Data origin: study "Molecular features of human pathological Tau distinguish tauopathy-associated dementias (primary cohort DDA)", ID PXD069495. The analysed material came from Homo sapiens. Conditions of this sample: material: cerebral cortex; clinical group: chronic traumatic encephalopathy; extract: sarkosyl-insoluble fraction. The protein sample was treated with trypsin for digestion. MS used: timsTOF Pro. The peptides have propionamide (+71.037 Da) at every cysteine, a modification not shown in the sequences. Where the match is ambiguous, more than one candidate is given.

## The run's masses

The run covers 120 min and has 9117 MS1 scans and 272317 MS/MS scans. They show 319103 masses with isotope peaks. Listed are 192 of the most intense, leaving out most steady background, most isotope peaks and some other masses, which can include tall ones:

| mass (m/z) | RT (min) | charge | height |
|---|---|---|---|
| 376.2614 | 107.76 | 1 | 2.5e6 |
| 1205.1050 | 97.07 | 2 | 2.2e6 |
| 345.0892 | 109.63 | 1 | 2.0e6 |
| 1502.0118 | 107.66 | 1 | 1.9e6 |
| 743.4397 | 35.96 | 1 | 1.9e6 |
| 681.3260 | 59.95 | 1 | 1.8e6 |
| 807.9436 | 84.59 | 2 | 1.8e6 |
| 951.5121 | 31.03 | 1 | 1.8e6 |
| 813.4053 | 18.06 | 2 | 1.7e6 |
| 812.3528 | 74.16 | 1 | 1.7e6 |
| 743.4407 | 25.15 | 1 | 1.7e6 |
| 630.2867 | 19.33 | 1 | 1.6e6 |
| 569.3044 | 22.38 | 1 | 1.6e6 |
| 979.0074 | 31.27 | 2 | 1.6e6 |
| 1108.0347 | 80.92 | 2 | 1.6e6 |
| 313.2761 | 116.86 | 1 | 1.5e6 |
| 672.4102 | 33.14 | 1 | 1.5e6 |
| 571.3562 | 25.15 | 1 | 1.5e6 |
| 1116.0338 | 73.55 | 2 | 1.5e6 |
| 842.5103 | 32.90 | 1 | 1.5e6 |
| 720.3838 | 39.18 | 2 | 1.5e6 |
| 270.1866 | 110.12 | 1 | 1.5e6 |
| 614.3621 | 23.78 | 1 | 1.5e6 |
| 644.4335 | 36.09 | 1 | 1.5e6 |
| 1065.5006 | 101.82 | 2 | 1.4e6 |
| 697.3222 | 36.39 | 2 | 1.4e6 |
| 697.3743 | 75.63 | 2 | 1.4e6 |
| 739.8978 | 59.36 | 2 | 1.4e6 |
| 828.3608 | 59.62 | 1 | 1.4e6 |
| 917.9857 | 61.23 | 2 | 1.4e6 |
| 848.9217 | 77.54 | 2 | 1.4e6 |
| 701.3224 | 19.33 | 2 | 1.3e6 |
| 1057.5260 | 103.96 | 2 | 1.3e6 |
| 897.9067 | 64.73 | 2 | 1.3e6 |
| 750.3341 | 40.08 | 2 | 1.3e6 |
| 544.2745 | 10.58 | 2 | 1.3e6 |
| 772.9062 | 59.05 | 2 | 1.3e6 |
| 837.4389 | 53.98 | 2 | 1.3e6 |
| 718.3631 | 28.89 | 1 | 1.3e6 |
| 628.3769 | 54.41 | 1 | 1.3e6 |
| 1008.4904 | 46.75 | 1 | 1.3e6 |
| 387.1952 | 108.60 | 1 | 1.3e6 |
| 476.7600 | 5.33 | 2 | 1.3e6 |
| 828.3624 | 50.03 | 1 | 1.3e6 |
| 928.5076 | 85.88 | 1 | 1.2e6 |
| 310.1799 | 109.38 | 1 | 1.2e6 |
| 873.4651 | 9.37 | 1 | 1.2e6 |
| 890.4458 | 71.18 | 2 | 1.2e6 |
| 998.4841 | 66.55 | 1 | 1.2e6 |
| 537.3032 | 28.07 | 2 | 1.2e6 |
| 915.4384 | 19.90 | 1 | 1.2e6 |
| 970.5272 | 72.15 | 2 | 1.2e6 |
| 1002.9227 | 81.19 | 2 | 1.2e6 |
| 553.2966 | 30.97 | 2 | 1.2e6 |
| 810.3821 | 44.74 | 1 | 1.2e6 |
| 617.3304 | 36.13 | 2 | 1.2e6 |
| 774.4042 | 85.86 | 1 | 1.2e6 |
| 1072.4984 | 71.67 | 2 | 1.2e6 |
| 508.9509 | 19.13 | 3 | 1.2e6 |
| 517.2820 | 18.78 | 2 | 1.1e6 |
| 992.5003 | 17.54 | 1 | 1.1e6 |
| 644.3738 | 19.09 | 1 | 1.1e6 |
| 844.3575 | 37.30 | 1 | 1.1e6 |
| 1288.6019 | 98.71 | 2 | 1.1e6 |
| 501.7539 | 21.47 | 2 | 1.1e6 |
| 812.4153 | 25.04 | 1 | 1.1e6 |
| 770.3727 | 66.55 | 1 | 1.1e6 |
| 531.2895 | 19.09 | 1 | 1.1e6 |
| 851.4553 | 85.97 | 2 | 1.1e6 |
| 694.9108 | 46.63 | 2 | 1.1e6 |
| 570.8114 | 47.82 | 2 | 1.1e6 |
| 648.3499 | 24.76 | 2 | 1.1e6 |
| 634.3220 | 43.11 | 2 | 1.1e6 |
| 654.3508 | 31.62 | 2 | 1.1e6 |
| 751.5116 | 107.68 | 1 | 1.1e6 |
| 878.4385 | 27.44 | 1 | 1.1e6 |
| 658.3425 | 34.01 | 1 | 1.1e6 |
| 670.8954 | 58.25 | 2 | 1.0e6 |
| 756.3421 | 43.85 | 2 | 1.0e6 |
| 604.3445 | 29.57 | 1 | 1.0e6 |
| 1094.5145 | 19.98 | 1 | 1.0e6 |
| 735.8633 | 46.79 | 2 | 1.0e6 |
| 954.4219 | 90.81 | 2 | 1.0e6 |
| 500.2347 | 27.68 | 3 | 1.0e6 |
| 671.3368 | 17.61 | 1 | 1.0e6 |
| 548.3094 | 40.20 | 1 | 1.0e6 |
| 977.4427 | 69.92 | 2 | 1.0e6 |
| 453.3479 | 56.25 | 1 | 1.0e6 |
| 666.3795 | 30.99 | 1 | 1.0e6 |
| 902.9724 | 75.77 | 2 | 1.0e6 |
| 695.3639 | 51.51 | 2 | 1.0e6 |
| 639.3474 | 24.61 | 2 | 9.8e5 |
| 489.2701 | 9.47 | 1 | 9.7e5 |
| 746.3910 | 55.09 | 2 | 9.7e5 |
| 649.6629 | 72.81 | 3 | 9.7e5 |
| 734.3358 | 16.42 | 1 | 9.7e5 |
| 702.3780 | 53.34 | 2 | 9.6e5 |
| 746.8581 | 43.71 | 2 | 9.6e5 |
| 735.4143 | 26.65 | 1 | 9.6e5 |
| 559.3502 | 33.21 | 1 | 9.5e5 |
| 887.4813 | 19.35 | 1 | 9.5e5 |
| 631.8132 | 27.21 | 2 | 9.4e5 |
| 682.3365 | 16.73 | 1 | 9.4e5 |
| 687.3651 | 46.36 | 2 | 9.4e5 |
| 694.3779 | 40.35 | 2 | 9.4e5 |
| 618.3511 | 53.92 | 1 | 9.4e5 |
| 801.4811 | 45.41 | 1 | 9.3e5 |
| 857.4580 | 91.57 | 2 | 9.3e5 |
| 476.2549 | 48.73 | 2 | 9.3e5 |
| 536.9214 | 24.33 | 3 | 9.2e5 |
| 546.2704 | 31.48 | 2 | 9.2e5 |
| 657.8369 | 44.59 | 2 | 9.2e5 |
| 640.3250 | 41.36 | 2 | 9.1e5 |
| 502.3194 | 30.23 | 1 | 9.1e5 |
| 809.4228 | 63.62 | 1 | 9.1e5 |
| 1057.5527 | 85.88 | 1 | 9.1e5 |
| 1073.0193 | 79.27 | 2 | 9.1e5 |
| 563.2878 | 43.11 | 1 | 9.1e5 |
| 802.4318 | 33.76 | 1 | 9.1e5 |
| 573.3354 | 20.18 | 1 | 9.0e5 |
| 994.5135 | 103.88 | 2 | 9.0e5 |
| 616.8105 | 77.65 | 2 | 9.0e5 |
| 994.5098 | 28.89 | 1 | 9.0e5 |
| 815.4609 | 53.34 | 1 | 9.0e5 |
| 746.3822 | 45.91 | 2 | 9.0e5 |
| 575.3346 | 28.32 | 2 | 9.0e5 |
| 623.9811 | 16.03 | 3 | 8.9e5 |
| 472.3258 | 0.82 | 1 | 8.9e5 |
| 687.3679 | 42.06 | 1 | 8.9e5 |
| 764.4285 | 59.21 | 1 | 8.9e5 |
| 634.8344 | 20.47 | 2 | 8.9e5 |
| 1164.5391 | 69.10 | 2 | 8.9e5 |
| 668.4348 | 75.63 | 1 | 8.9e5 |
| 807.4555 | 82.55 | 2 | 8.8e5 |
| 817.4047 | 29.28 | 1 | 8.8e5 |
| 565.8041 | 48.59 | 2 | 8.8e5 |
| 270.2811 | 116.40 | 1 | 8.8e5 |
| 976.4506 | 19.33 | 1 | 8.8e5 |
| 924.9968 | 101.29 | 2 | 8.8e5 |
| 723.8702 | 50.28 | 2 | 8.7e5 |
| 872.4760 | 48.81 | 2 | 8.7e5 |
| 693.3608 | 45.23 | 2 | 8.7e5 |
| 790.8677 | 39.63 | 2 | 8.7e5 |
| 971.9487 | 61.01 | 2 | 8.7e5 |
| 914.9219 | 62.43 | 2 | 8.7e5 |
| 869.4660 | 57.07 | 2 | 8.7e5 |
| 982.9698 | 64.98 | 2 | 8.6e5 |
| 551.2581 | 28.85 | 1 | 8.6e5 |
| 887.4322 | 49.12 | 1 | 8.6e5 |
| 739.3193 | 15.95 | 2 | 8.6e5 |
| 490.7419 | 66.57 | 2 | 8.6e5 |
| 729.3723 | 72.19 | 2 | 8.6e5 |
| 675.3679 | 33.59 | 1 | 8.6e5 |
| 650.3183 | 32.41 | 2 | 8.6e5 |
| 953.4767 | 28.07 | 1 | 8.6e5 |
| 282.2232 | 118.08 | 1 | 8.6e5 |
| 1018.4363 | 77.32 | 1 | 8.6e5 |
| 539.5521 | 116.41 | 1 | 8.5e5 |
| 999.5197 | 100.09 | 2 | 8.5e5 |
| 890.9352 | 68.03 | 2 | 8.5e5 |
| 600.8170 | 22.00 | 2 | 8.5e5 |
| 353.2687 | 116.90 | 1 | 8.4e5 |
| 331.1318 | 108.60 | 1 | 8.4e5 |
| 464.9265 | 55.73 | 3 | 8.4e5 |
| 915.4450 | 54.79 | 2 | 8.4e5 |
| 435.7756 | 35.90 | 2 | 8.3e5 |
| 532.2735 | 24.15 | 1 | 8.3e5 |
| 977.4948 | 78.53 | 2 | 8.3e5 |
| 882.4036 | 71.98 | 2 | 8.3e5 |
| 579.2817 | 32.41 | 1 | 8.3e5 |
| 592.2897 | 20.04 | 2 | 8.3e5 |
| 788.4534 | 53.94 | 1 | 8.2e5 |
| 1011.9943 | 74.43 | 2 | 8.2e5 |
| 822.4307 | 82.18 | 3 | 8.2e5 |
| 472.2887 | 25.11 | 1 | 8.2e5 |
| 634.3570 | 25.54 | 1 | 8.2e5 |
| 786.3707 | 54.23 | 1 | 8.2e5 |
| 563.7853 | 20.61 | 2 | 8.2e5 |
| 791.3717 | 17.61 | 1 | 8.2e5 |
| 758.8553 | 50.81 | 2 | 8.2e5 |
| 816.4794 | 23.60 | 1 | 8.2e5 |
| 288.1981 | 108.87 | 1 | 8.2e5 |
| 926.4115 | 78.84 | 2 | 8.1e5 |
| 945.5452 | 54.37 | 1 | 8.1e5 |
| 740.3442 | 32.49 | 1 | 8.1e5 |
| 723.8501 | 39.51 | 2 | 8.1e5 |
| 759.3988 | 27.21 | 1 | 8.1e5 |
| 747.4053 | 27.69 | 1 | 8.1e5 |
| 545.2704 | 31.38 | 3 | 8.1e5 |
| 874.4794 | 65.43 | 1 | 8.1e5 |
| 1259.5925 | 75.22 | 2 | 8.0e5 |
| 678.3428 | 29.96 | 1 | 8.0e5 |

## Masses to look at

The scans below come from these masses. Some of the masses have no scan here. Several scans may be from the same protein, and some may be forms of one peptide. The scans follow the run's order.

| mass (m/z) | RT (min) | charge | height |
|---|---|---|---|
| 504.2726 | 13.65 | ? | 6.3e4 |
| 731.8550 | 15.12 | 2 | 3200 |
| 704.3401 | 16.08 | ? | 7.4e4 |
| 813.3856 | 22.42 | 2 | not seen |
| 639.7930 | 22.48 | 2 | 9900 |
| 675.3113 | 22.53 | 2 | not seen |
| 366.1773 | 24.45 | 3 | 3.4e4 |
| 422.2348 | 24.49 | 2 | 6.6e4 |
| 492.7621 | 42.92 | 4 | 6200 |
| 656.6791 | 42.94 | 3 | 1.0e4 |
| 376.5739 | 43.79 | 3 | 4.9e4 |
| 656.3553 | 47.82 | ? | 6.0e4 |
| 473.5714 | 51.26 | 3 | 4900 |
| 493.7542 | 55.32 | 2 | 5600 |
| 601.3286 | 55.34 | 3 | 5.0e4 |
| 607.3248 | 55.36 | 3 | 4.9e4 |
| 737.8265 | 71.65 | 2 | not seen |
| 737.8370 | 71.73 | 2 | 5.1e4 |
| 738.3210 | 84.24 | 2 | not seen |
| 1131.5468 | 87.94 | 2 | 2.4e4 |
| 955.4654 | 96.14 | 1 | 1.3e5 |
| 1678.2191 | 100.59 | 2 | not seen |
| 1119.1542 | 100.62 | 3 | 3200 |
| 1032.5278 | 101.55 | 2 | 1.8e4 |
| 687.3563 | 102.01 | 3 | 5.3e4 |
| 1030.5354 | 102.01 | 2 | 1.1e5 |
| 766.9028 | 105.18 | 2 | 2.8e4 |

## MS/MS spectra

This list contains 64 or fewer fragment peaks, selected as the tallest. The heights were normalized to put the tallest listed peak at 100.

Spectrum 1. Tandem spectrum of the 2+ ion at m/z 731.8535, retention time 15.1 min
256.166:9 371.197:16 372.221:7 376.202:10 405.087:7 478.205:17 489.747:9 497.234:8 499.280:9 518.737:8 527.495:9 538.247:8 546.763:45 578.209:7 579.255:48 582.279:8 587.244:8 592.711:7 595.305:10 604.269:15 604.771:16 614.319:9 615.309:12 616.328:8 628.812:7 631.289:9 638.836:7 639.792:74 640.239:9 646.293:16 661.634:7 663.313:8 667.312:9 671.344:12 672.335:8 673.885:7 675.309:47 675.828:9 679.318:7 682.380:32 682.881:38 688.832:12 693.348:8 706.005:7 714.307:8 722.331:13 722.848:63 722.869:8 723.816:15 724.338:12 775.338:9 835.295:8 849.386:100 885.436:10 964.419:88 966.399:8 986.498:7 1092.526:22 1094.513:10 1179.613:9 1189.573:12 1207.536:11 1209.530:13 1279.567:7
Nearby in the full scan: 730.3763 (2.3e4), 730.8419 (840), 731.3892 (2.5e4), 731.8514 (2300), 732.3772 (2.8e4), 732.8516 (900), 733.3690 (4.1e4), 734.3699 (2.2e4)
Peak annotations:
256.166: b3
371.197: b4
478.205: y3
499.280: b5
538.247: y9-NH3 2+
546.763: y9 2+
579.255: y4
604.269: y10 2+
604.771: y10 2+ isotope
614.319: b6
631.289: y11-NH3 2+
639.792: y11 2+
671.344: b7
675.309: y12 2+
722.848: prec-H2O 2+
775.338: y6-NH3
849.386: y7
964.419: y8
1092.526: y9
1207.536: y10
Top candidate: LAADKDGNVTCER, 99%
From: Fascin (FSCN1, Q16658)

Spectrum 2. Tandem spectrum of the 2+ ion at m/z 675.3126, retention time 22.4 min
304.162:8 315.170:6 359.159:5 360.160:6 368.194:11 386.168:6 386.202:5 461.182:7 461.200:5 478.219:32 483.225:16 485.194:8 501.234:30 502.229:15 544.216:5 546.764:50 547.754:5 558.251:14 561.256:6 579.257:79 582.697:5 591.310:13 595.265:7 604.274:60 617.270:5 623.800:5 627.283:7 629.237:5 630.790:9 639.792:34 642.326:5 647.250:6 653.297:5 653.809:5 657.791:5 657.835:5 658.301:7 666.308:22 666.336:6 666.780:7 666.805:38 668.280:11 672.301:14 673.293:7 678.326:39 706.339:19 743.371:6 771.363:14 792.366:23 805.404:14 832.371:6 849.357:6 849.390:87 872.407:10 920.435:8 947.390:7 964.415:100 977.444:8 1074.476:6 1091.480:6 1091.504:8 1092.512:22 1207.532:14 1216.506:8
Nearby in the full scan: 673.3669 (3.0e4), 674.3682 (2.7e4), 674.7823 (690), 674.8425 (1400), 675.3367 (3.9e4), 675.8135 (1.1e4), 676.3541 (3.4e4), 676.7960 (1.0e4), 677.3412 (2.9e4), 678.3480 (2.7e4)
Against scan 1, the neutral mass is about 113.08 Da lighter. Shared peaks include scan 1's y4, y7, y8, y9, y9 2+, y10, y10 2+ and y11 2+. Shifted by that mass: that scan's b5 to 386.202 (b4 here), b6 to 501.234 (b5 here), b7 to 558.251 (b6 here).
Peak annotations:
304.162: y2
315.170: internal ADK
359.159: internal DKD
368.194: b4-H2O
386.168: internal DGNV
386.202: b4
461.182: y3-NH3
483.225: b5-H2O
501.234: b5
546.764: y9 2+
558.251: b6
579.257: y4
595.265: y10-H2O 2+
604.274: y10 2+
630.790: y11-H2O 2+
639.792: y11 2+
666.308: prec-H2O 2+
666.805: prec-NH3 2+
672.301: b7
678.326: y5
743.371: a8
771.363: b8
792.366: y6
832.371: y7-NH3
849.390: y7
872.407: b9
947.390: y8-NH3
964.415: y8
1092.512: y9
1207.532: y10
Top candidate: AADKDGNVTCER, 99%
From: Fascin (FSCN1, Q16658)

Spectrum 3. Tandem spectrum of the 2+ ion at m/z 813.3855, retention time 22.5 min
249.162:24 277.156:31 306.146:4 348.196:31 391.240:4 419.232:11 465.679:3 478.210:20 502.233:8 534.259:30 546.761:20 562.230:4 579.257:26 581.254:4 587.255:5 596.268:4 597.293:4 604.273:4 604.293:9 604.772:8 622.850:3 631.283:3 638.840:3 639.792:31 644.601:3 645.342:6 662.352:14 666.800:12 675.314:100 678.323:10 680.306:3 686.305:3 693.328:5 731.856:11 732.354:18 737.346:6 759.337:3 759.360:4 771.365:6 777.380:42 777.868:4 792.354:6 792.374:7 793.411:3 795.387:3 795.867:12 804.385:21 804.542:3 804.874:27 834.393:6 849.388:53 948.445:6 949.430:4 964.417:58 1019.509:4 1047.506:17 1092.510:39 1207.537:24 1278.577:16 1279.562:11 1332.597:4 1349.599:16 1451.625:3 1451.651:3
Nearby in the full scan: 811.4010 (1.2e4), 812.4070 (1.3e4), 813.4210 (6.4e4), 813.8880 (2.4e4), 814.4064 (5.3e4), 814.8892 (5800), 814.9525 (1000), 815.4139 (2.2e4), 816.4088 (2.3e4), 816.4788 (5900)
Relative to scan 1, this peptide measures about 163.06 Da heavier. Recurring here: that scan's y7, y8, y9, y9 2+, y10, y10 2+, y11 2+ and y12 2+. Moved by the same mass: scan 1's b3 to 419.232 (b4 here), b4 to 534.259 (b5 here), b5 to 662.352 (b6 here), b6 to 777.380 (b7 here), b7 to 834.393 (b8 here).
Peak annotations:
249.162: a2
277.156: b2
348.196: b3
419.232: b4
478.210: y3
534.259: b5
546.761: y9 2+
562.230: y4-NH3
579.257: y4
604.273: y10 2+
631.283: y11-NH3 2+
639.792: y11 2+
662.352: b6
666.800: y12-NH3 2+
675.314: y12 2+
678.323: y5
731.856: y13 2+
732.354: y13 2+ isotope
759.360: b7-H2O
777.380: b7
792.374: y6
804.385: prec-H2O 2+
804.874: prec-NH3 2+
834.393: b8
849.388: y7
948.445: b9
964.417: y8
1047.506: b10
1092.510: y9
1207.537: y10
1278.577: y11
1332.597: y12-NH3
1349.599: y12
1451.651: b13
Top candidate: YLAADKDGNVTCER, 99%
From: Fascin (FSCN1, Q16658)

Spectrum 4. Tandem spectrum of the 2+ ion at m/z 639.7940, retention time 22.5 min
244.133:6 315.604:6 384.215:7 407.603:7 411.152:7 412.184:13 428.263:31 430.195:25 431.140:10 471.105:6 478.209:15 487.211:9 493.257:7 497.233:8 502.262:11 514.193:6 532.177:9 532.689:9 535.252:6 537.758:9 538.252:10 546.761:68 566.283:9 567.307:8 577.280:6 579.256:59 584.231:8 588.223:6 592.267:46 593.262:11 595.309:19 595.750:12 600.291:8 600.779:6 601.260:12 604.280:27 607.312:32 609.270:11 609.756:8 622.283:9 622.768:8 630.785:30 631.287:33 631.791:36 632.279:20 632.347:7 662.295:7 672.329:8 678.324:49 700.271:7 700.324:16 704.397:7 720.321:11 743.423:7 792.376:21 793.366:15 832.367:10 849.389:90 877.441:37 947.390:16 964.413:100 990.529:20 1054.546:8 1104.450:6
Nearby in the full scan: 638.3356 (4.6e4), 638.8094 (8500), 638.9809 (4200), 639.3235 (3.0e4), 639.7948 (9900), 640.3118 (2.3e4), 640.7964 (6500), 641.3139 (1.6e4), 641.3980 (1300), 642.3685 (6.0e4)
Compared with scan 2, this peptide measures about 71.04 Da lighter. Recurring here: scan 2's y4, y5, y6, y7, y8, y9 2+ and y10 2+. Moved by the same mass: that scan's b5 to 430.195 (b4 here), b6 to 487.211 (b5 here), b7 to 601.260 (b6 here), b8 to 700.324 (b7 here).
Peak annotations:
412.184: b4-H2O
430.195: b4
478.209: y3
487.211: b5
537.758: y9-H2O 2+
538.252: y9-NH3 2+
546.761: y9 2+
579.256: y4
584.231: b6-NH3
595.750: y10-NH3 2+
601.260: b6
604.280: y10 2+
630.785: prec-H2O 2+
631.287: prec-NH3 2+
631.791: prec-NH3 2+ isotope
672.329: a7
678.324: y5
700.324: b7
792.376: y6
832.367: y7-NH3
849.389: y7
947.390: y8-NH3
964.413: y8
1104.450: b10
Top candidate: ADKDGNVTCER, 99%
From: Fascin (FSCN1, Q16658)

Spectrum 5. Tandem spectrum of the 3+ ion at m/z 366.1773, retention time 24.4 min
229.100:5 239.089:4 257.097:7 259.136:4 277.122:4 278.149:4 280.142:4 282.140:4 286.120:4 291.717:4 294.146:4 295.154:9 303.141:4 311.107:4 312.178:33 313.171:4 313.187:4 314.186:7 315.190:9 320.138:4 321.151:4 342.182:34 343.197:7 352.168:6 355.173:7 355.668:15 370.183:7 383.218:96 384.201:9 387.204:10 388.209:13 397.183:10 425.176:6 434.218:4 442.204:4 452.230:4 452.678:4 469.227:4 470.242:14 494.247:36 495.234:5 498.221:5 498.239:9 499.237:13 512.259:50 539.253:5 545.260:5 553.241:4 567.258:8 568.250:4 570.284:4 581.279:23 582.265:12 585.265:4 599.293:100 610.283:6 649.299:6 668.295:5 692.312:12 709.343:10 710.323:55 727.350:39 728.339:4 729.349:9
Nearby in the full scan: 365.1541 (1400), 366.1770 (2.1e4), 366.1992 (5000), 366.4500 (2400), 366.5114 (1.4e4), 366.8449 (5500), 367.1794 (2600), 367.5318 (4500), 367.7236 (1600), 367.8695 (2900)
Peak annotations:
295.154: y2-NH3
312.178: y2
355.668: y6 2+
383.218: y3
387.204: b3
425.176: internal SEAH
470.242: a4
494.247: y4-H2O
495.234: y4-NH3
498.239: b4
512.259: y4
567.258: b5-H2O
568.250: b5-NH3
581.279: y5-H2O
582.265: y5-NH3
585.265: b5
599.293: y5
692.312: y6-H2O
710.323: y6
Top candidate: WSLQ[Ammonia-loss]SEAHR, 70%
From: Fascin (FSCN1, Q16658), if the peptide is right

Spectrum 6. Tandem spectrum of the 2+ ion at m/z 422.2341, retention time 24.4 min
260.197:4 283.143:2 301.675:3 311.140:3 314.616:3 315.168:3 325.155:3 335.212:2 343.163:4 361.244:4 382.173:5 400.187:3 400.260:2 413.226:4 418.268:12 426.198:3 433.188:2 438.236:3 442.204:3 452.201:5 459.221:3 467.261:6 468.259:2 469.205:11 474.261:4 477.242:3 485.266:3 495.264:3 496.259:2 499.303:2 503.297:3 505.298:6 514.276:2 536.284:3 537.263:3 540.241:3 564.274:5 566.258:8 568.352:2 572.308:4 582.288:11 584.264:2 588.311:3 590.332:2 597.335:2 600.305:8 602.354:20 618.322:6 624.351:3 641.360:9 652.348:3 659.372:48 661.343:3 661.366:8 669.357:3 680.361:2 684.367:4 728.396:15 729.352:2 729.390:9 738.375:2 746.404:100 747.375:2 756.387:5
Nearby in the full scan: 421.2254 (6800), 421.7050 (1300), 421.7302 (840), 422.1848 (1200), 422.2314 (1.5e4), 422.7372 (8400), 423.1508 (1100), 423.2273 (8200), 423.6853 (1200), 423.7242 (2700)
Peak annotations:
260.197: y2
301.675: y6 2+
343.163: internal PSGT
361.244: y3
413.226: prec-H2O 2+
418.268: y4
426.198: b5
505.298: y5
566.258: b7-H2O
584.264: b7
602.354: y6
641.360: y7-H2O
659.372: y7
728.396: y8-H2O
746.404: y8
Top candidate: PSGPSGTLK, 99%
From: Fascin (FSCN1, Q16658)

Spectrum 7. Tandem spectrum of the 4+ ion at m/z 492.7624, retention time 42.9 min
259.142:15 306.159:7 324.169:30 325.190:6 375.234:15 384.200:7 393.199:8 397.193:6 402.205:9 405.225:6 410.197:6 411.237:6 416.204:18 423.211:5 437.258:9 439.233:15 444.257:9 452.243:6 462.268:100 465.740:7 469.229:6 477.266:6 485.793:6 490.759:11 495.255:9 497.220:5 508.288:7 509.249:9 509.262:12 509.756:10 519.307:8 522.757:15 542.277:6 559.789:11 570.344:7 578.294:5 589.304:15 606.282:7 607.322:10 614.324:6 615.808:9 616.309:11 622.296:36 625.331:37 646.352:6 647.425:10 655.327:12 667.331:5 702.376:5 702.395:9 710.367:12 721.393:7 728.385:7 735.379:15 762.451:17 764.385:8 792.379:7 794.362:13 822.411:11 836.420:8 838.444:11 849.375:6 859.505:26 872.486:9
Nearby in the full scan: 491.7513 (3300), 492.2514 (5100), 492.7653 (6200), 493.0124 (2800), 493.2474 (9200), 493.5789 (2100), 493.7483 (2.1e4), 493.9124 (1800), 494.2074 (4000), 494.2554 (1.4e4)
Peak annotations:
259.142: y2-NH3
306.159: b3-H2O
324.169: b3
325.190: internal PQV
375.234: y3
437.258: b4
439.233: internal PQVN
444.257: y4-H2O
462.268: y4
508.288: b5
509.249: b9 2+
607.322: y5-H2O
615.808: b11 2+
616.309: b11 2+ isotope
625.331: y5
655.327: b6
721.393: y6-NH3
728.385: b7-CH4SO
764.385: a7
792.379: b7
Top candidate: SVHIAM[Oxidation]HPQVNIYSVTR, 98%
From: Fascin (FSCN1, Q16658)

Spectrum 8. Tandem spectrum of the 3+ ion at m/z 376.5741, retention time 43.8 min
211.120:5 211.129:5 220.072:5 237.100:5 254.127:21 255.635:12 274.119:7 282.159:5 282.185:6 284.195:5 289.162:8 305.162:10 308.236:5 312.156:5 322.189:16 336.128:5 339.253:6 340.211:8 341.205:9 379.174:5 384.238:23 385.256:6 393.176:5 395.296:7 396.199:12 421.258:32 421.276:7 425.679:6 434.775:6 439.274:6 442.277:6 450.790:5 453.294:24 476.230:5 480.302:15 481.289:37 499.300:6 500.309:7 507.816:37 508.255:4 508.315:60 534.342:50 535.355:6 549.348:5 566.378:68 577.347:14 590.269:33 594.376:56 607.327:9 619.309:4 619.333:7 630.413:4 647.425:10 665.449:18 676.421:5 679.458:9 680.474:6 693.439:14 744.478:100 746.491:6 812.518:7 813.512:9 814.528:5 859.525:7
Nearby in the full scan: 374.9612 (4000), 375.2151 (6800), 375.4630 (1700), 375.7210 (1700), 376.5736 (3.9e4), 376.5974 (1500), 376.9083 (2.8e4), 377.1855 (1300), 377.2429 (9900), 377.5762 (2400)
Peak annotations:
211.129: y3 2+
305.162: y2-NH3
322.189: y2
384.238: b3
421.258: y3
442.277: y7-NH3 2+
450.790: y7 2+
453.294: a4
481.289: b4
499.300: y8-NH3 2+
507.816: y8 2+
534.342: y4
566.378: a5
577.347: b5-NH3
594.376: b5
647.425: y5
744.478: y6
Top candidate: INRPIIVFR, 99%
From: Fascin (FSCN1, Q16658)

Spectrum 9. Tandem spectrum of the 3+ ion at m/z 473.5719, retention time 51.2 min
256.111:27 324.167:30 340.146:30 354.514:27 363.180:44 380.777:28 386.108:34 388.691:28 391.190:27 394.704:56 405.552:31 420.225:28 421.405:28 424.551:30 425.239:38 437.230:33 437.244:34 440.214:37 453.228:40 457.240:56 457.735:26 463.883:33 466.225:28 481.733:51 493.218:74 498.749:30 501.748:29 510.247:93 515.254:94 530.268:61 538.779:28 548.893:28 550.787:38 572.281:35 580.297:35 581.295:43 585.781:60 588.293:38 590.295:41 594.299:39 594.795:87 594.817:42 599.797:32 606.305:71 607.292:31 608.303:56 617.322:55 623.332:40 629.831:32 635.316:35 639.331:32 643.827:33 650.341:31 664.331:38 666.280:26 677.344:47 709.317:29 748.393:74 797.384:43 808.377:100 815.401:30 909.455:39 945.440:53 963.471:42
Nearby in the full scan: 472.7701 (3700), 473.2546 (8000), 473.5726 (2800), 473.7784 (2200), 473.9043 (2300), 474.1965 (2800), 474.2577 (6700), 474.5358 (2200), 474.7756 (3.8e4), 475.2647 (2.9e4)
Peak annotations:
256.111: b2-H2O
324.167: internal SVH
340.146: internal AMH
363.180: y6 2+
440.214: y4-NH3
453.228: internal HIAM
457.240: y4
481.733: b8 2+
510.247: b4
515.254: y9-NH3 2+
530.268: b9 2+
585.781: b10-NH3 2+
594.299: y5
608.303: y11-NH3 2+
623.332: b5
635.316: b11-NH3 2+
643.827: b11 2+
909.455: y8
Top candidate: WSVHIAMHPQVN, 99%
From: Fascin (FSCN1, Q16658)

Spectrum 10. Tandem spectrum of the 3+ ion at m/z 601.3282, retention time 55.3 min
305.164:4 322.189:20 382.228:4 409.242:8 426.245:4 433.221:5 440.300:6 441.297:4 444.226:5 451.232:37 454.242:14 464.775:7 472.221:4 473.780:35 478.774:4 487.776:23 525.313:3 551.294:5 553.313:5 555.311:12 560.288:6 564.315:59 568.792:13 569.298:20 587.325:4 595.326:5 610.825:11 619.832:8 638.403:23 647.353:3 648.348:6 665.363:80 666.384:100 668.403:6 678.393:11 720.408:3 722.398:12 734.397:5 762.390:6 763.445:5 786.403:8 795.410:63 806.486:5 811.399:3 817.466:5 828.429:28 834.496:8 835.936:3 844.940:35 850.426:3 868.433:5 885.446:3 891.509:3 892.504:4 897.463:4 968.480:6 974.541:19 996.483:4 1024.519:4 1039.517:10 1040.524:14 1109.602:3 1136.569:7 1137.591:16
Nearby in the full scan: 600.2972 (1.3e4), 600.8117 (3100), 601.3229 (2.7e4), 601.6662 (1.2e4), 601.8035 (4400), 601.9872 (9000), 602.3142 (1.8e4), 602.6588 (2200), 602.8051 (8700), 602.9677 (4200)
Peak annotations:
305.164: y2-NH3
322.189: y2
382.228: b7 2+
433.221: y3-H2O
440.300: b4
451.232: y3
454.242: internal ARPE
472.221: internal PAT[Dehydrated]GY
478.774: b10-H2O 2+
487.776: b10 2+
560.288: y10-NH3 2+
564.315: y4
568.792: y10 2+
569.298: b11 2+
595.326: prec-H2O 3+
610.825: b12-H2O 2+
619.832: b12 2+
638.403: a6
647.353: y5-H2O
665.363: y5
666.384: b6
763.445: b7
786.403: y14-H2O 2+
795.410: y14 2+
806.486: a8
811.399: y6-NH3
817.466: b8-NH3
828.429: y6
834.496: b8
835.936: y15-H2O 2+
844.940: y15 2+
868.433: y7-NH3
885.446: y7
968.480: y8
974.541: b10
1039.517: y9
1136.569: y10
1137.591: b11
Top candidate: LVARPEPAT[Dehydrated]GYTLEFR, 90%
From: Fascin (FSCN1, Q16658)

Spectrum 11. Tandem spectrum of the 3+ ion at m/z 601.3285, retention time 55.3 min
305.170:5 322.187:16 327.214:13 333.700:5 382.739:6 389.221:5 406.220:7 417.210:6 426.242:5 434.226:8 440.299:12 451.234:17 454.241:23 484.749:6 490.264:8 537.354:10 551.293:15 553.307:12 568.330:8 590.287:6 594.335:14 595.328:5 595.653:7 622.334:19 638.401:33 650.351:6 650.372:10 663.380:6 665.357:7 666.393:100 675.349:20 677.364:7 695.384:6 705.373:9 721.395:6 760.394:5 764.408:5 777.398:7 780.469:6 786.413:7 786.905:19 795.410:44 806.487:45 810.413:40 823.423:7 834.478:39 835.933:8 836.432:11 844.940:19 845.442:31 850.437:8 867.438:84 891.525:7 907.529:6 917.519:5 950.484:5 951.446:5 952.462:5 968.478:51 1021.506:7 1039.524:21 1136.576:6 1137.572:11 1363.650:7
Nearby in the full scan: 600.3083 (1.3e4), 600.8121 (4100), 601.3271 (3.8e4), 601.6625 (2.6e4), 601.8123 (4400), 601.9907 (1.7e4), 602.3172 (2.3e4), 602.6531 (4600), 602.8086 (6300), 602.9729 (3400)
The same precursor as scan 10 and at about the same time. A modification may sit on another residue here, which would move the fragments between the two sites. Recurring here: that scan's b8, y2, y3, y8, y9, y10, y14 2+ and y15 2+.
Peak annotations:
322.187: y2
327.214: internal VAR
333.700: b6 2+
434.226: y7 2+
440.299: b4
451.234: y3
454.241: internal ARPE
484.749: y8 2+
537.354: b5
595.328: prec-H2O 3+
595.653: prec-NH3 3+
638.401: a6
666.393: b6
786.413: y14-H2O 2+
786.905: y14-NH3 2+
795.410: y14 2+
806.487: a8
810.413: y6
834.478: b8
835.933: y15-H2O 2+
836.432: y15-NH3 2+
844.940: y15 2+
845.442: y15 2+ isotope
867.438: y7
917.519: b9-H2O
950.484: y8-H2O
951.446: y8-NH3
968.478: y8
1021.506: y9-H2O
1039.524: y9
1136.576: y10
Top candidate: LVARPEPATGYT[Dehydrated]LEFR, 75%
From: Fascin (FSCN1, Q16658), if the peptide is right

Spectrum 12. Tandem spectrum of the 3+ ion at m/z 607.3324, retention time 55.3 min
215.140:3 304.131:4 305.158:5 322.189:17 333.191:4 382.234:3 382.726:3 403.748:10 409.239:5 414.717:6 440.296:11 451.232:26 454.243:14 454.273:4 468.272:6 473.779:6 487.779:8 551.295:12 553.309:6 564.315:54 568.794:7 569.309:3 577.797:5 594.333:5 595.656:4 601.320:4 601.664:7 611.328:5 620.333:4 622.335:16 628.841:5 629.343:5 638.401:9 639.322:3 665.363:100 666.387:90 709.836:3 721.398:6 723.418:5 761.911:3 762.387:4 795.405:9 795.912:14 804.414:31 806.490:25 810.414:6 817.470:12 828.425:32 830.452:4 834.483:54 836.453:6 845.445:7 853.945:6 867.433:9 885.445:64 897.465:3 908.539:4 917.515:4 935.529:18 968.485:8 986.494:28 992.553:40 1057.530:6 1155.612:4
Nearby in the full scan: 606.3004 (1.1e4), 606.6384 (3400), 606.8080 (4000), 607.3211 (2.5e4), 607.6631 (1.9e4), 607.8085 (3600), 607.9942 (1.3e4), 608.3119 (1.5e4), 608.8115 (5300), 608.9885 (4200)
Relative to scan 10, this peptide measures about 18.01 Da heavier. Shared peaks include that scan's b7 2+, b8, y2, y3, y4, y5, y6 and y7. Moved by the same mass, divided by the ion's charge: that scan's b10 to 992.553, b11 to 1155.612, b12 2+ to 628.841, y8 to 986.494, y9 to 1057.530.
Peak annotations:
215.140: internal TL
305.158: y2-NH3
322.189: y2
333.191: y5 2+
382.234: b7 2+
409.239: b8-NH3 2+
414.717: y6 2+
440.296: b4
451.232: y3
454.243: internal ARPE
468.272: b9 2+
487.779: b10-H2O 2+
564.315: y4
568.794: y10-H2O 2+
569.309: b11-H2O 2+
577.797: y10 2+
601.320: prec-H2O 3+
601.664: prec-NH3 3+
620.333: b12-NH3 2+
628.841: b12 2+
629.343: b12 2+ isotope
638.401: a6
665.363: y5
666.387: b6
795.405: y14-H2O 2+
795.912: y14-NH3 2+
804.414: y14 2+
806.490: a8
810.414: y6-H2O
817.470: b8-NH3
828.425: y6
834.483: b8
845.445: y15-NH3 2+
853.945: y15 2+
867.433: y7-H2O
885.445: y7
917.515: b9-H2O
935.529: b9
968.485: y8-H2O
986.494: y8
992.553: b10
1057.530: y9
1155.612: b11
Top candidate: LVARPEPATGYTLEFR, 99%
From: Fascin (FSCN1, Q16658)

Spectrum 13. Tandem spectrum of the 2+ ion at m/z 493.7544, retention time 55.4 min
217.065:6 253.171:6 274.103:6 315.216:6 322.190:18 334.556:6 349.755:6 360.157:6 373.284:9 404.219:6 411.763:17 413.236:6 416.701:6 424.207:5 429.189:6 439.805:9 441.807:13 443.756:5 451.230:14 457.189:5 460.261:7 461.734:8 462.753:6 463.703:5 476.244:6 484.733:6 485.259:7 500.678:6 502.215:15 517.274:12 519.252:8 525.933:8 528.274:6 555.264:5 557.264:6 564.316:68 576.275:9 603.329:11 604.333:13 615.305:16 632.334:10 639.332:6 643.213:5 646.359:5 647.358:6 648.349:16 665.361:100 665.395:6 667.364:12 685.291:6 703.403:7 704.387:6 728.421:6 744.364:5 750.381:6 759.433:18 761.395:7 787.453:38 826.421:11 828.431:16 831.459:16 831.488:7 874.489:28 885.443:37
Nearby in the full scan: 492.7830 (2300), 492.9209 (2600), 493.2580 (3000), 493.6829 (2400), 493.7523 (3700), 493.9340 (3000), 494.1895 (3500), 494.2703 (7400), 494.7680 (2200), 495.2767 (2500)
Relative to scan 12, the neutral mass is about 833.48 Da lighter. The peaks in common include that scan's y2, y3, y4, y5, y6 and y7.
Peak annotations:
322.190: y2
451.230: y3
564.316: y4
647.358: y5-H2O
665.361: y5
828.431: y6
885.443: y7
Top candidate: TGYTLEFR, 99%
From: Fascin (FSCN1, Q16658)

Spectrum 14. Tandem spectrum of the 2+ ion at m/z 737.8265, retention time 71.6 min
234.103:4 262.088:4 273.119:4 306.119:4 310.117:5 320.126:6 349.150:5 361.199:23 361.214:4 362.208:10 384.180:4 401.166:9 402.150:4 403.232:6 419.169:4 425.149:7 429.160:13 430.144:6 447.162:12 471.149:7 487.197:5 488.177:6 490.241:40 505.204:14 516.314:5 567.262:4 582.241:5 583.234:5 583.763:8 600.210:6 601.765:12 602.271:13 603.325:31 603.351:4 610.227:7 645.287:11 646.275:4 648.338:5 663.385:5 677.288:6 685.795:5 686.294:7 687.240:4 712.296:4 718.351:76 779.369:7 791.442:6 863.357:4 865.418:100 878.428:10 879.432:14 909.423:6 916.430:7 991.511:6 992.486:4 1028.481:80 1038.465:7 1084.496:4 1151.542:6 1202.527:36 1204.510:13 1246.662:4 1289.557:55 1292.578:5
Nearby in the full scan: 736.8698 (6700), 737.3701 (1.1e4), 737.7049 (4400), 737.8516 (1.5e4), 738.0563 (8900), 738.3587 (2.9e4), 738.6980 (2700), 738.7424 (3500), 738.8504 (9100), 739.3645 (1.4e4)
Peak annotations:
262.088: internal SC
273.119: b3
361.199: y2
419.169: a4
425.149: internal SCY
430.144: b4-NH3
447.162: b4
490.241: y3
600.210: internal CYFD
601.765: y8 2+
602.271: y8 2+ isotope
603.325: y4
610.227: b5
645.287: y9 2+
718.351: y5
865.418: y6
1028.481: y7
1202.527: y8
1289.557: y9
Top candidate: NASCYFDIEWR, 99%
From: Fascin (FSCN1, Q16658)
Likely co-fragmented peptide: LGEHNIDVLEGNEQFINAAK (3+, m/z 737.71): y5 516.314, y6 663.385, b7 779.369, y7 791.442

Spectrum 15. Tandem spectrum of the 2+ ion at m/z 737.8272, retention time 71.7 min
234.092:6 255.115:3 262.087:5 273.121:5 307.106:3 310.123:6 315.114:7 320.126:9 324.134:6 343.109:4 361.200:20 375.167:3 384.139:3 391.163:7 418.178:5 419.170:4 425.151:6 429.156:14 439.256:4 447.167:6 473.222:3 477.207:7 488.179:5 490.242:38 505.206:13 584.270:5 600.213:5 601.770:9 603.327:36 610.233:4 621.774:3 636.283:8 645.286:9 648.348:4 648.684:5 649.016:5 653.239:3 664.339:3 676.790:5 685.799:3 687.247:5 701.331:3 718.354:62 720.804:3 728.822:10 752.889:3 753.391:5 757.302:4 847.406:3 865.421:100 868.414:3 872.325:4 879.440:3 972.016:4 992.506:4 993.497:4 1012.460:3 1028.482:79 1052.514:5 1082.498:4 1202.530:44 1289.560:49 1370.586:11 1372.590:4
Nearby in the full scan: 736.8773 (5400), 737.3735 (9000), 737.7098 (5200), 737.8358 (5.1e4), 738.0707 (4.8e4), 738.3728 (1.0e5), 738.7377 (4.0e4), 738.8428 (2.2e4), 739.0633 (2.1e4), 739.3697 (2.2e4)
Same precursor as scan 14 and at about the same time. Recurring here: that scan's y4, y5, y6, y7, y8, y8 2+, y9 and y9 2+.
Peak annotations:
234.092: internal SC-CO
262.087: internal SC
273.121: b3
361.200: y2
419.170: a4
425.151: internal SCY
429.156: b4-H2O
447.167: b4
473.222: y3-NH3
490.242: y3
600.213: internal CYFD
601.770: y8 2+
603.327: y4
610.233: b5
636.283: y9-H2O 2+
645.286: y9 2+
701.331: y5-NH3
718.354: y5
728.822: prec-H2O 2+
757.302: b6
847.406: y6-H2O
865.421: y6
872.325: b7
1028.482: y7
1202.530: y8
1289.560: y9
Top candidate: NASCYFDIEWR, 99%
From: Fascin (FSCN1, Q16658)

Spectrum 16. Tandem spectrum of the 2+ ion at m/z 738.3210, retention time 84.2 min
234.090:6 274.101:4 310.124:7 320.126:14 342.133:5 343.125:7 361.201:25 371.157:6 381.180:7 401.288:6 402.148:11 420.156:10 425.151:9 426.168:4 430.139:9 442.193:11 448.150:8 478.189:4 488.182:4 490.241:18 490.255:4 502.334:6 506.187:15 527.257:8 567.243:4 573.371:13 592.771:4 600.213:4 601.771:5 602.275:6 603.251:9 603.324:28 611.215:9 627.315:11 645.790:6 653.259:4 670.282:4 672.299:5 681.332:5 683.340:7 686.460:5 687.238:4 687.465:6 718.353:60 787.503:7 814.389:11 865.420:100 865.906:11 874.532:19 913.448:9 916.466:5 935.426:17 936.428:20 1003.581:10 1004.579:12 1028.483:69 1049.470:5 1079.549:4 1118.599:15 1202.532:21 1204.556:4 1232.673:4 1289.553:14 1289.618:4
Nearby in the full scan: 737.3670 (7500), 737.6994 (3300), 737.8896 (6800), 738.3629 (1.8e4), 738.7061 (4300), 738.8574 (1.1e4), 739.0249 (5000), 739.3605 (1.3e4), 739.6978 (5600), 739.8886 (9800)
Relative to scan 15, this peptide measures about 0.99 Da heavier. The peaks in common include that scan's y3, y4, y5, y6, y7, y8, y8 2+ and y9. Moved by the same mass: scan 15's b3 to 274.101, b4 to 448.150, b5 to 611.215.
Peak annotations:
274.101: b3
361.201: y2
420.156: a4
425.151: internal SCY
426.168: internal YFD
430.139: b4-H2O
448.150: b4
490.241: y3
592.771: y8-H2O 2+
600.213: internal CYFD
601.771: y8 2+
602.275: y8 2+ isotope
603.324: y4
611.215: b5
672.299: y10-NH3 2+
718.353: y5
865.420: y6
1028.483: y7
1202.532: y8
1289.553: y9
Top candidate: N[Deamidated]ASCYFDIEWR, 98%
From: Fascin (FSCN1, Q16658)

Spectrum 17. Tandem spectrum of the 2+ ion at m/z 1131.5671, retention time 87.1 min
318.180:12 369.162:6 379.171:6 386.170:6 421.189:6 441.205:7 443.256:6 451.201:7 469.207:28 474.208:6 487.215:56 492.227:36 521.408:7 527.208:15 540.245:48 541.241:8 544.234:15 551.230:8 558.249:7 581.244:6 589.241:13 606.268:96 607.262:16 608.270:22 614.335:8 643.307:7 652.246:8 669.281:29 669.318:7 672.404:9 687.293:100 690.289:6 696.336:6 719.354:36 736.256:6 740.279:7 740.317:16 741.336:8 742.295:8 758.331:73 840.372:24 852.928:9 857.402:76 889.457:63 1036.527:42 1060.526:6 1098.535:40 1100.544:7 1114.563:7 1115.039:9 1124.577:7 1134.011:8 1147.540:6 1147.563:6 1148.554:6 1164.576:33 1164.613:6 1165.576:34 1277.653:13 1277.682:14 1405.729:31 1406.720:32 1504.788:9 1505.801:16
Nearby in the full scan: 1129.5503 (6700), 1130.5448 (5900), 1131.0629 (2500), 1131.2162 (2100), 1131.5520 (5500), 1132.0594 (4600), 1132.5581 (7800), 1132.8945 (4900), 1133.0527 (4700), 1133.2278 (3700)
Peak annotations:
318.180: y3
386.170: b4
469.207: b5-H2O
487.215: b5
492.227: y4
540.245: b6-H2O
558.249: b6
589.241: y5-NH3
606.268: y5
669.281: b7-H2O
687.293: b7
719.354: y6
740.317: b8-H2O
758.331: b8
840.372: b9-NH3
852.928: y15 2+
857.402: b9
889.457: y8
1036.527: y9
1098.535: b11
1147.563: y10-NH3
1164.576: y10
1165.576: y10 isotope
1277.653: y11
1405.729: y12
1406.720: y12 isotope
1504.788: y13
Top candidate: [Acetyl]-TANGTAEAVQIQFGLINCGNK, 99%
From: Fascin (FSCN1, Q16658)

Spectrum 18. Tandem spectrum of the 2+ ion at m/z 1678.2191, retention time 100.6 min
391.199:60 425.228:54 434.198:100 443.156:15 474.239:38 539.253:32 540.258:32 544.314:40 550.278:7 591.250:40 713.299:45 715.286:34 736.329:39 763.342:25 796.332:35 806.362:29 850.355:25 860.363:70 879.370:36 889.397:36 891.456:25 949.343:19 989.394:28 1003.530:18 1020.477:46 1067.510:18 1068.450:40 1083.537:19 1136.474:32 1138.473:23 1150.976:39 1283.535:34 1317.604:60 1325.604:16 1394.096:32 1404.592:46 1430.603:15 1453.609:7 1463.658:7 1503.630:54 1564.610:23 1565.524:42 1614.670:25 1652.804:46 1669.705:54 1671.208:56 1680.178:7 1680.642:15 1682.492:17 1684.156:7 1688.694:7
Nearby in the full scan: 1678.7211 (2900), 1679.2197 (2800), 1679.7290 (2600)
Peak annotations:
539.253: y4
713.299: y5
860.363: y6
989.394: y7
1136.474: y8
1283.535: y9
1430.603: y10
1503.630: y27 2+
1614.670: b16
1669.705: prec-NH3 2+
Top candidate: YWTVGSDSAVTSSGDTPVDFFFEFCDYNK, 90%
From: Fascin (FSCN1, Q16658)

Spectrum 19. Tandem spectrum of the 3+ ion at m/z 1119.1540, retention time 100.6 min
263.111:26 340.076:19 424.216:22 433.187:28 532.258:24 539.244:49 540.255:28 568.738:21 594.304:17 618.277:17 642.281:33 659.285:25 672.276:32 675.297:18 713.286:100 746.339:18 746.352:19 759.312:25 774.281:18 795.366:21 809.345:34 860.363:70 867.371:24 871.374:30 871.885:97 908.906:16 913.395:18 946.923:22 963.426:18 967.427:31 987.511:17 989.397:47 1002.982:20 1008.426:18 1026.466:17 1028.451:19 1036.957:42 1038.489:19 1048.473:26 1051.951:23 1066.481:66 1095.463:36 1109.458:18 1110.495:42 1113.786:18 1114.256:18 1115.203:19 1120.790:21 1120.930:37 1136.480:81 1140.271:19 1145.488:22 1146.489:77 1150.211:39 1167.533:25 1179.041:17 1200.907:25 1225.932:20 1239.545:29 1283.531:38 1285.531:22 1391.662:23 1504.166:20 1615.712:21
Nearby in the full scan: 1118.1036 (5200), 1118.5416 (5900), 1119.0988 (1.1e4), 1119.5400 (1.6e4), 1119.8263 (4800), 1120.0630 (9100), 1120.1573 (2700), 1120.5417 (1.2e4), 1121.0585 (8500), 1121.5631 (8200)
Same neutral mass as scan 18, in a different charge state and at about the same time. The peaks in common include that scan's y4, y5, y6, y7, y8 and y9.
Peak annotations:
424.216: y3
433.187: b3-H2O
532.258: b4-H2O
539.244: y4
568.738: y8 2+
642.281: y9 2+
713.286: y5
809.345: b7
860.363: y6
871.374: y13 2+
913.395: y14-NH3 2+
967.427: b9
989.397: y7
1038.489: a10
1048.473: b10-H2O
1066.481: b10
1136.480: y8
1145.488: y19 2+
1167.533: b11
1283.531: y9
Top candidate: YWTVGSDSAVTSSGDTPVDFFFEFCDYNK, 90%
From: Fascin (FSCN1, Q16658)

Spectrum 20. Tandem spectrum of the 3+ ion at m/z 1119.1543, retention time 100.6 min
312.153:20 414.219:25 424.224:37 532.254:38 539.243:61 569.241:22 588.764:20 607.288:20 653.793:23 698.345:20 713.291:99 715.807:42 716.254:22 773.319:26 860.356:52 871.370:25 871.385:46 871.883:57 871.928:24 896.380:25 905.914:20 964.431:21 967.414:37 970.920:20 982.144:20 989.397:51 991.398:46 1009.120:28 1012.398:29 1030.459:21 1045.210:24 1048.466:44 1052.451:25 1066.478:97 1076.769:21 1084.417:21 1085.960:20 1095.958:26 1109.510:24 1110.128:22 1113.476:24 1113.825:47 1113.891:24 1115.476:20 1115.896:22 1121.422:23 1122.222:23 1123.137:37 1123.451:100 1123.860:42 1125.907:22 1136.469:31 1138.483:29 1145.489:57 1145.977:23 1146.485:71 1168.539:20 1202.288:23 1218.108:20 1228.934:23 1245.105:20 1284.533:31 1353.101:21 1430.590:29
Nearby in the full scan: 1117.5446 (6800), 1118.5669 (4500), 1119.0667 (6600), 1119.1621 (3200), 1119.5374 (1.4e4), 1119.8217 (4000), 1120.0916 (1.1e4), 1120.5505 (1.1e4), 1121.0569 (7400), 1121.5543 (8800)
Same precursor as scan 19 and at about the same time. Shared peaks include scan 19's y3, y4, y5, y6, y7, y8, y13 2+ and y19 2+.
Peak annotations:
312.153: internal PVD
424.224: y3
532.254: b4-H2O
539.243: y4
607.288: b5
713.291: y5
715.807: y10 2+
773.319: y11 2+
860.356: y6
871.385: y13 2+
871.883: y13 2+ isotope
896.380: b8
967.414: b9
970.920: y15-NH3 2+
989.397: y7
1048.466: b10-H2O
1066.478: b10
1085.960: y18-H2O 2+
1113.476: prec-NH3 3+
1136.469: y8
1145.489: y19 2+
1430.590: y10
Top candidate: YWTVGSDSAVTSSGDTPVDFFFEFCDYNK, 90%
From: Fascin (FSCN1, Q16658)

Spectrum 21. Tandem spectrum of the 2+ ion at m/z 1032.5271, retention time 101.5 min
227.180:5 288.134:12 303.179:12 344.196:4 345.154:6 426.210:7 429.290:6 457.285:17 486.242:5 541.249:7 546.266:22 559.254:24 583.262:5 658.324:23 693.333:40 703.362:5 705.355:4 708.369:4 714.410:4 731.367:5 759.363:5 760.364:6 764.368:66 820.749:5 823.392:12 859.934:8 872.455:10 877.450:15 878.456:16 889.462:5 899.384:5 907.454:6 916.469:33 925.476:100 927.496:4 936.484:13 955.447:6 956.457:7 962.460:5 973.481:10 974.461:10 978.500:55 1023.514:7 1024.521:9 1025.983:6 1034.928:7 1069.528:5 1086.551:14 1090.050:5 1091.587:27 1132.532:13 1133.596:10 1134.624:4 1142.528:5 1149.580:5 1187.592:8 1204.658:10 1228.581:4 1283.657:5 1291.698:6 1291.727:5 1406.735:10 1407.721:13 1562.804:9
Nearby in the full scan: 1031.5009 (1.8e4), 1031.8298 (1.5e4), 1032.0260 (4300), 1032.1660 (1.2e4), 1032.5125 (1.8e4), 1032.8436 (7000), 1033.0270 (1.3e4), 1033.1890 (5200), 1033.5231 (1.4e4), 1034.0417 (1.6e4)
Peak annotations:
288.134: internal PW[Trp->Kynurenin]
303.179: y2
345.154: internal PW[Trp->Kynurenin]G
541.249: b5-H2O
546.266: y4
559.254: b5
658.324: b6
693.333: y5
764.368: y6
877.450: y7
878.456: y7 isotope
916.469: y16-H2O 2+
925.476: y16 2+
955.447: b9-H2O
973.481: b9
978.500: y8
1023.514: prec-H2O 2+
1086.551: b10
1091.587: y9
1187.592: b11
1204.658: y10
1291.698: y11
1406.735: y12
1562.804: y14
Top candidate: DVPW[Trp->Kynurenin]GVDSLITLAFQDQR, 85%
From: Fascin (FSCN1, Q16658)

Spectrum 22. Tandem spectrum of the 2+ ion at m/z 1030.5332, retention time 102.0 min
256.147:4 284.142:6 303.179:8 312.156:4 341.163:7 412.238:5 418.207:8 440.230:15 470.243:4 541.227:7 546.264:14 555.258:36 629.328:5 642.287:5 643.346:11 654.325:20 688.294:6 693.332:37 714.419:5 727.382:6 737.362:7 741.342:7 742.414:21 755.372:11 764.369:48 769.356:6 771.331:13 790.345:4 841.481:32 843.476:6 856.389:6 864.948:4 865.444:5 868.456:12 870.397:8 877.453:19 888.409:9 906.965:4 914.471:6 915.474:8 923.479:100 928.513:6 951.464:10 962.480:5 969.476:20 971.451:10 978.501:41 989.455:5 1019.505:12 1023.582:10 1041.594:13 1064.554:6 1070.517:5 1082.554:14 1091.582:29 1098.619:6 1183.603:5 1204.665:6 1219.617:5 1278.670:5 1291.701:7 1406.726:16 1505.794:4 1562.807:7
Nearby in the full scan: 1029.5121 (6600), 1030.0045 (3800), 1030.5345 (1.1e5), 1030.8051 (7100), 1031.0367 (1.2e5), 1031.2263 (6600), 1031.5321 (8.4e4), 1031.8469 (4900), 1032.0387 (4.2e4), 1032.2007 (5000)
Compared with scan 21, the neutral mass is about 3.99 Da lighter. Recurring here: that scan's y6, y7, y8, y9, y10, y11, y12 and y14. Shifted by that mass: scan 21's b5 to 555.258, b6 to 654.325, b9 to 969.476, b10 to 1082.554, b11 to 1183.603.
Peak annotations:
256.147: internal PW-CO
284.142: internal PW
303.179: y2
312.156: b3
341.163: internal PWG
418.207: y3
440.230: internal VPWG
546.264: y4
555.258: b5
642.287: internal PWGVDS
654.325: b6
693.332: y5
764.369: y6
769.356: b7
856.389: b8
877.453: y7
914.471: y16-H2O 2+
923.479: y16 2+
951.464: b9-H2O
969.476: b9
978.501: y8
1064.554: b10-H2O
1082.554: b10
1091.582: y9
1183.603: b11
1204.665: y10
1278.670: b12-H2O
1291.701: y11
1406.726: y12
1505.794: y13
1562.807: y14
Top candidate: DVPWGVDSLITLAFQDQR, 99%
From: Fascin (FSCN1, Q16658)

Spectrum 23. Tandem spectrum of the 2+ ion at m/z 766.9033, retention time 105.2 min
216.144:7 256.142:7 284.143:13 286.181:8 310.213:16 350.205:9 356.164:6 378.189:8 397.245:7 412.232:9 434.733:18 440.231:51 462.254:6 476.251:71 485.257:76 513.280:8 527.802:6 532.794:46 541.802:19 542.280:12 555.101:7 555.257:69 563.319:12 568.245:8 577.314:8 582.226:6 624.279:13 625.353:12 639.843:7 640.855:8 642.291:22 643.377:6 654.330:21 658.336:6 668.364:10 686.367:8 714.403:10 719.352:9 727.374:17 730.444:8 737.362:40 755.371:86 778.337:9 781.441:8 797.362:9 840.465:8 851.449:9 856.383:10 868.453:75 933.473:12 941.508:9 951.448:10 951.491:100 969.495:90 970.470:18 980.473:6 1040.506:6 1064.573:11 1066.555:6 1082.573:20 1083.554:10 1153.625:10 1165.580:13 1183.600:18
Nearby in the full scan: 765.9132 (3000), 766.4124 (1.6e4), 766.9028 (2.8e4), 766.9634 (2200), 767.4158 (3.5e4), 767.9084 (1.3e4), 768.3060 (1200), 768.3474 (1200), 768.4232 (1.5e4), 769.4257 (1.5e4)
Relative to scan 22, the neutral mass is about 527.26 Da lighter. Shared peaks include that scan's b5, b6, b8, b10 and b11.
Peak annotations:
350.205: y3
555.257: b5
654.330: b6
856.383: b8
951.448: b9-H2O
1082.573: b10
1165.580: b11-H2O
1183.600: b11
Top candidate: DVPWGVDSLITLAF, 70%
From: Fascin (FSCN1, Q16658), if the peptide is right

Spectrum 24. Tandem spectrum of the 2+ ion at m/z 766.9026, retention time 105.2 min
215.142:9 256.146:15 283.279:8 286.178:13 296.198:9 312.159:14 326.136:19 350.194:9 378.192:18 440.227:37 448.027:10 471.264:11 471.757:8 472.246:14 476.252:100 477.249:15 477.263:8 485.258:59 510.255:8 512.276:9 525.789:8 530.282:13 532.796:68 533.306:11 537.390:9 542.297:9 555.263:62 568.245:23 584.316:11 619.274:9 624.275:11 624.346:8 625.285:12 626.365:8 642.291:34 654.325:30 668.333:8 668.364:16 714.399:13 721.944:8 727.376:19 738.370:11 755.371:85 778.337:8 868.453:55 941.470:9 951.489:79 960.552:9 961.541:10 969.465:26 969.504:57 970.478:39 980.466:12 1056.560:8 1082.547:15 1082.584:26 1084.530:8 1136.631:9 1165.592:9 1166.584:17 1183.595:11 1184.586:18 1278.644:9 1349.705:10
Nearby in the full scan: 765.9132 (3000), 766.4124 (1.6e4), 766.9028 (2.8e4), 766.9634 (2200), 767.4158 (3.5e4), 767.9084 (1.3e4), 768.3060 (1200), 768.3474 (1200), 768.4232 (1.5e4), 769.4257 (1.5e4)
Compared with scan 22, this peptide measures about 527.26 Da lighter. Recurring here: scan 22's b3, b5, b6, b9, b10 and b11.
Peak annotations:
312.159: b3
555.263: b5
654.325: b6
941.470: a9
960.552: y9-H2O
969.465: b9
1082.547: b10
1165.592: b11-H2O
1183.595: b11
1349.705: b13-H2O
Top candidate: DVPWGVDSLITLAF, 75%
From: Fascin (FSCN1, Q16658), if the peptide is right

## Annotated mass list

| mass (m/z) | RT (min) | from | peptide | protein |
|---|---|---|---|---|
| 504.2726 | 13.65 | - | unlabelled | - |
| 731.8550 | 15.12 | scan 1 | LAADKDGNVTCER | FSCN1 |
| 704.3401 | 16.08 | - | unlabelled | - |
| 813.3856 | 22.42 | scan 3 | YLAADKDGNVTCER | FSCN1 |
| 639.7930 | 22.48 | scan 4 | ADKDGNVTCER | FSCN1 |
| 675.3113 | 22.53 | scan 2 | AADKDGNVTCER | FSCN1 |
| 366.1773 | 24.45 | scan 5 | WSLQ[Ammonia-loss]SEAHR (uncertain) | FSCN1, if the peptide is right |
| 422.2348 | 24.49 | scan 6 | PSGPSGTLK | FSCN1 |
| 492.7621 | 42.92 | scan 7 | SVHIAM[Oxidation]HPQVNIYSVTR | FSCN1 |
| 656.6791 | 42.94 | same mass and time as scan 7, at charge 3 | SVHIAM[Oxidation]HPQVNIYSVTR | FSCN1 |
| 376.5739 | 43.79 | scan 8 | INRPIIVFR | FSCN1 |
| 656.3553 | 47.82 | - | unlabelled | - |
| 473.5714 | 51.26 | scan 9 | WSVHIAMHPQVN | FSCN1 |
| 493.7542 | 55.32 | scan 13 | TGYTLEFR | FSCN1 |
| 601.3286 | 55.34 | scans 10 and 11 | LVARPEPAT[Dehydrated]GYTLEFR | FSCN1 |
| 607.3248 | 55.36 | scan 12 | LVARPEPATGYTLEFR | FSCN1 |
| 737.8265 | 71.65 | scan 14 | NASCYFDIEWR | FSCN1 |
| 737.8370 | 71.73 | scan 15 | NASCYFDIEWR | FSCN1 |
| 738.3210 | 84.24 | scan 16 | N[Deamidated]ASCYFDIEWR | FSCN1 |
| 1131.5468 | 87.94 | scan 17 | [Acetyl]-TANGTAEAVQIQFGLINCGNK | FSCN1 |
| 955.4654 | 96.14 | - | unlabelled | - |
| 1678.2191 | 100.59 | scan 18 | YWTVGSDSAVTSSGDTPVDFFFEFCDYNK | FSCN1 |
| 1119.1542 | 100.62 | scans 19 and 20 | YWTVGSDSAVTSSGDTPVDFFFEFCDYNK | FSCN1 |
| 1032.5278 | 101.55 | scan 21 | DVPW[Trp->Kynurenin]GVDSLITLAFQDQR | FSCN1 |
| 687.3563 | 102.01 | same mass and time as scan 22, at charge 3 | DVPWGVDSLITLAFQDQR | FSCN1 |
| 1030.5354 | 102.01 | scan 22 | DVPWGVDSLITLAFQDQR | FSCN1 |
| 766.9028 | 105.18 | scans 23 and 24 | DVPWGVDSLITLAF (uncertain) | FSCN1, if the peptide is right |

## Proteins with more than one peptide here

- Scans 1, 2, 3, 4, 6, 7, 8, 9, 10, 12, 13, 14, 15, 16, 17, 18, 19, 20, 21 and 22: 14 peptides of Fascin (FSCN1, Q16658). These scans cover residues 2-22, 69-82, 132-149, 168-185, 202-217, 233-241, 331-341, 381-389 and 432-460 of its 493 residues. Scans 5, 11, 23 and 24 may belong here too.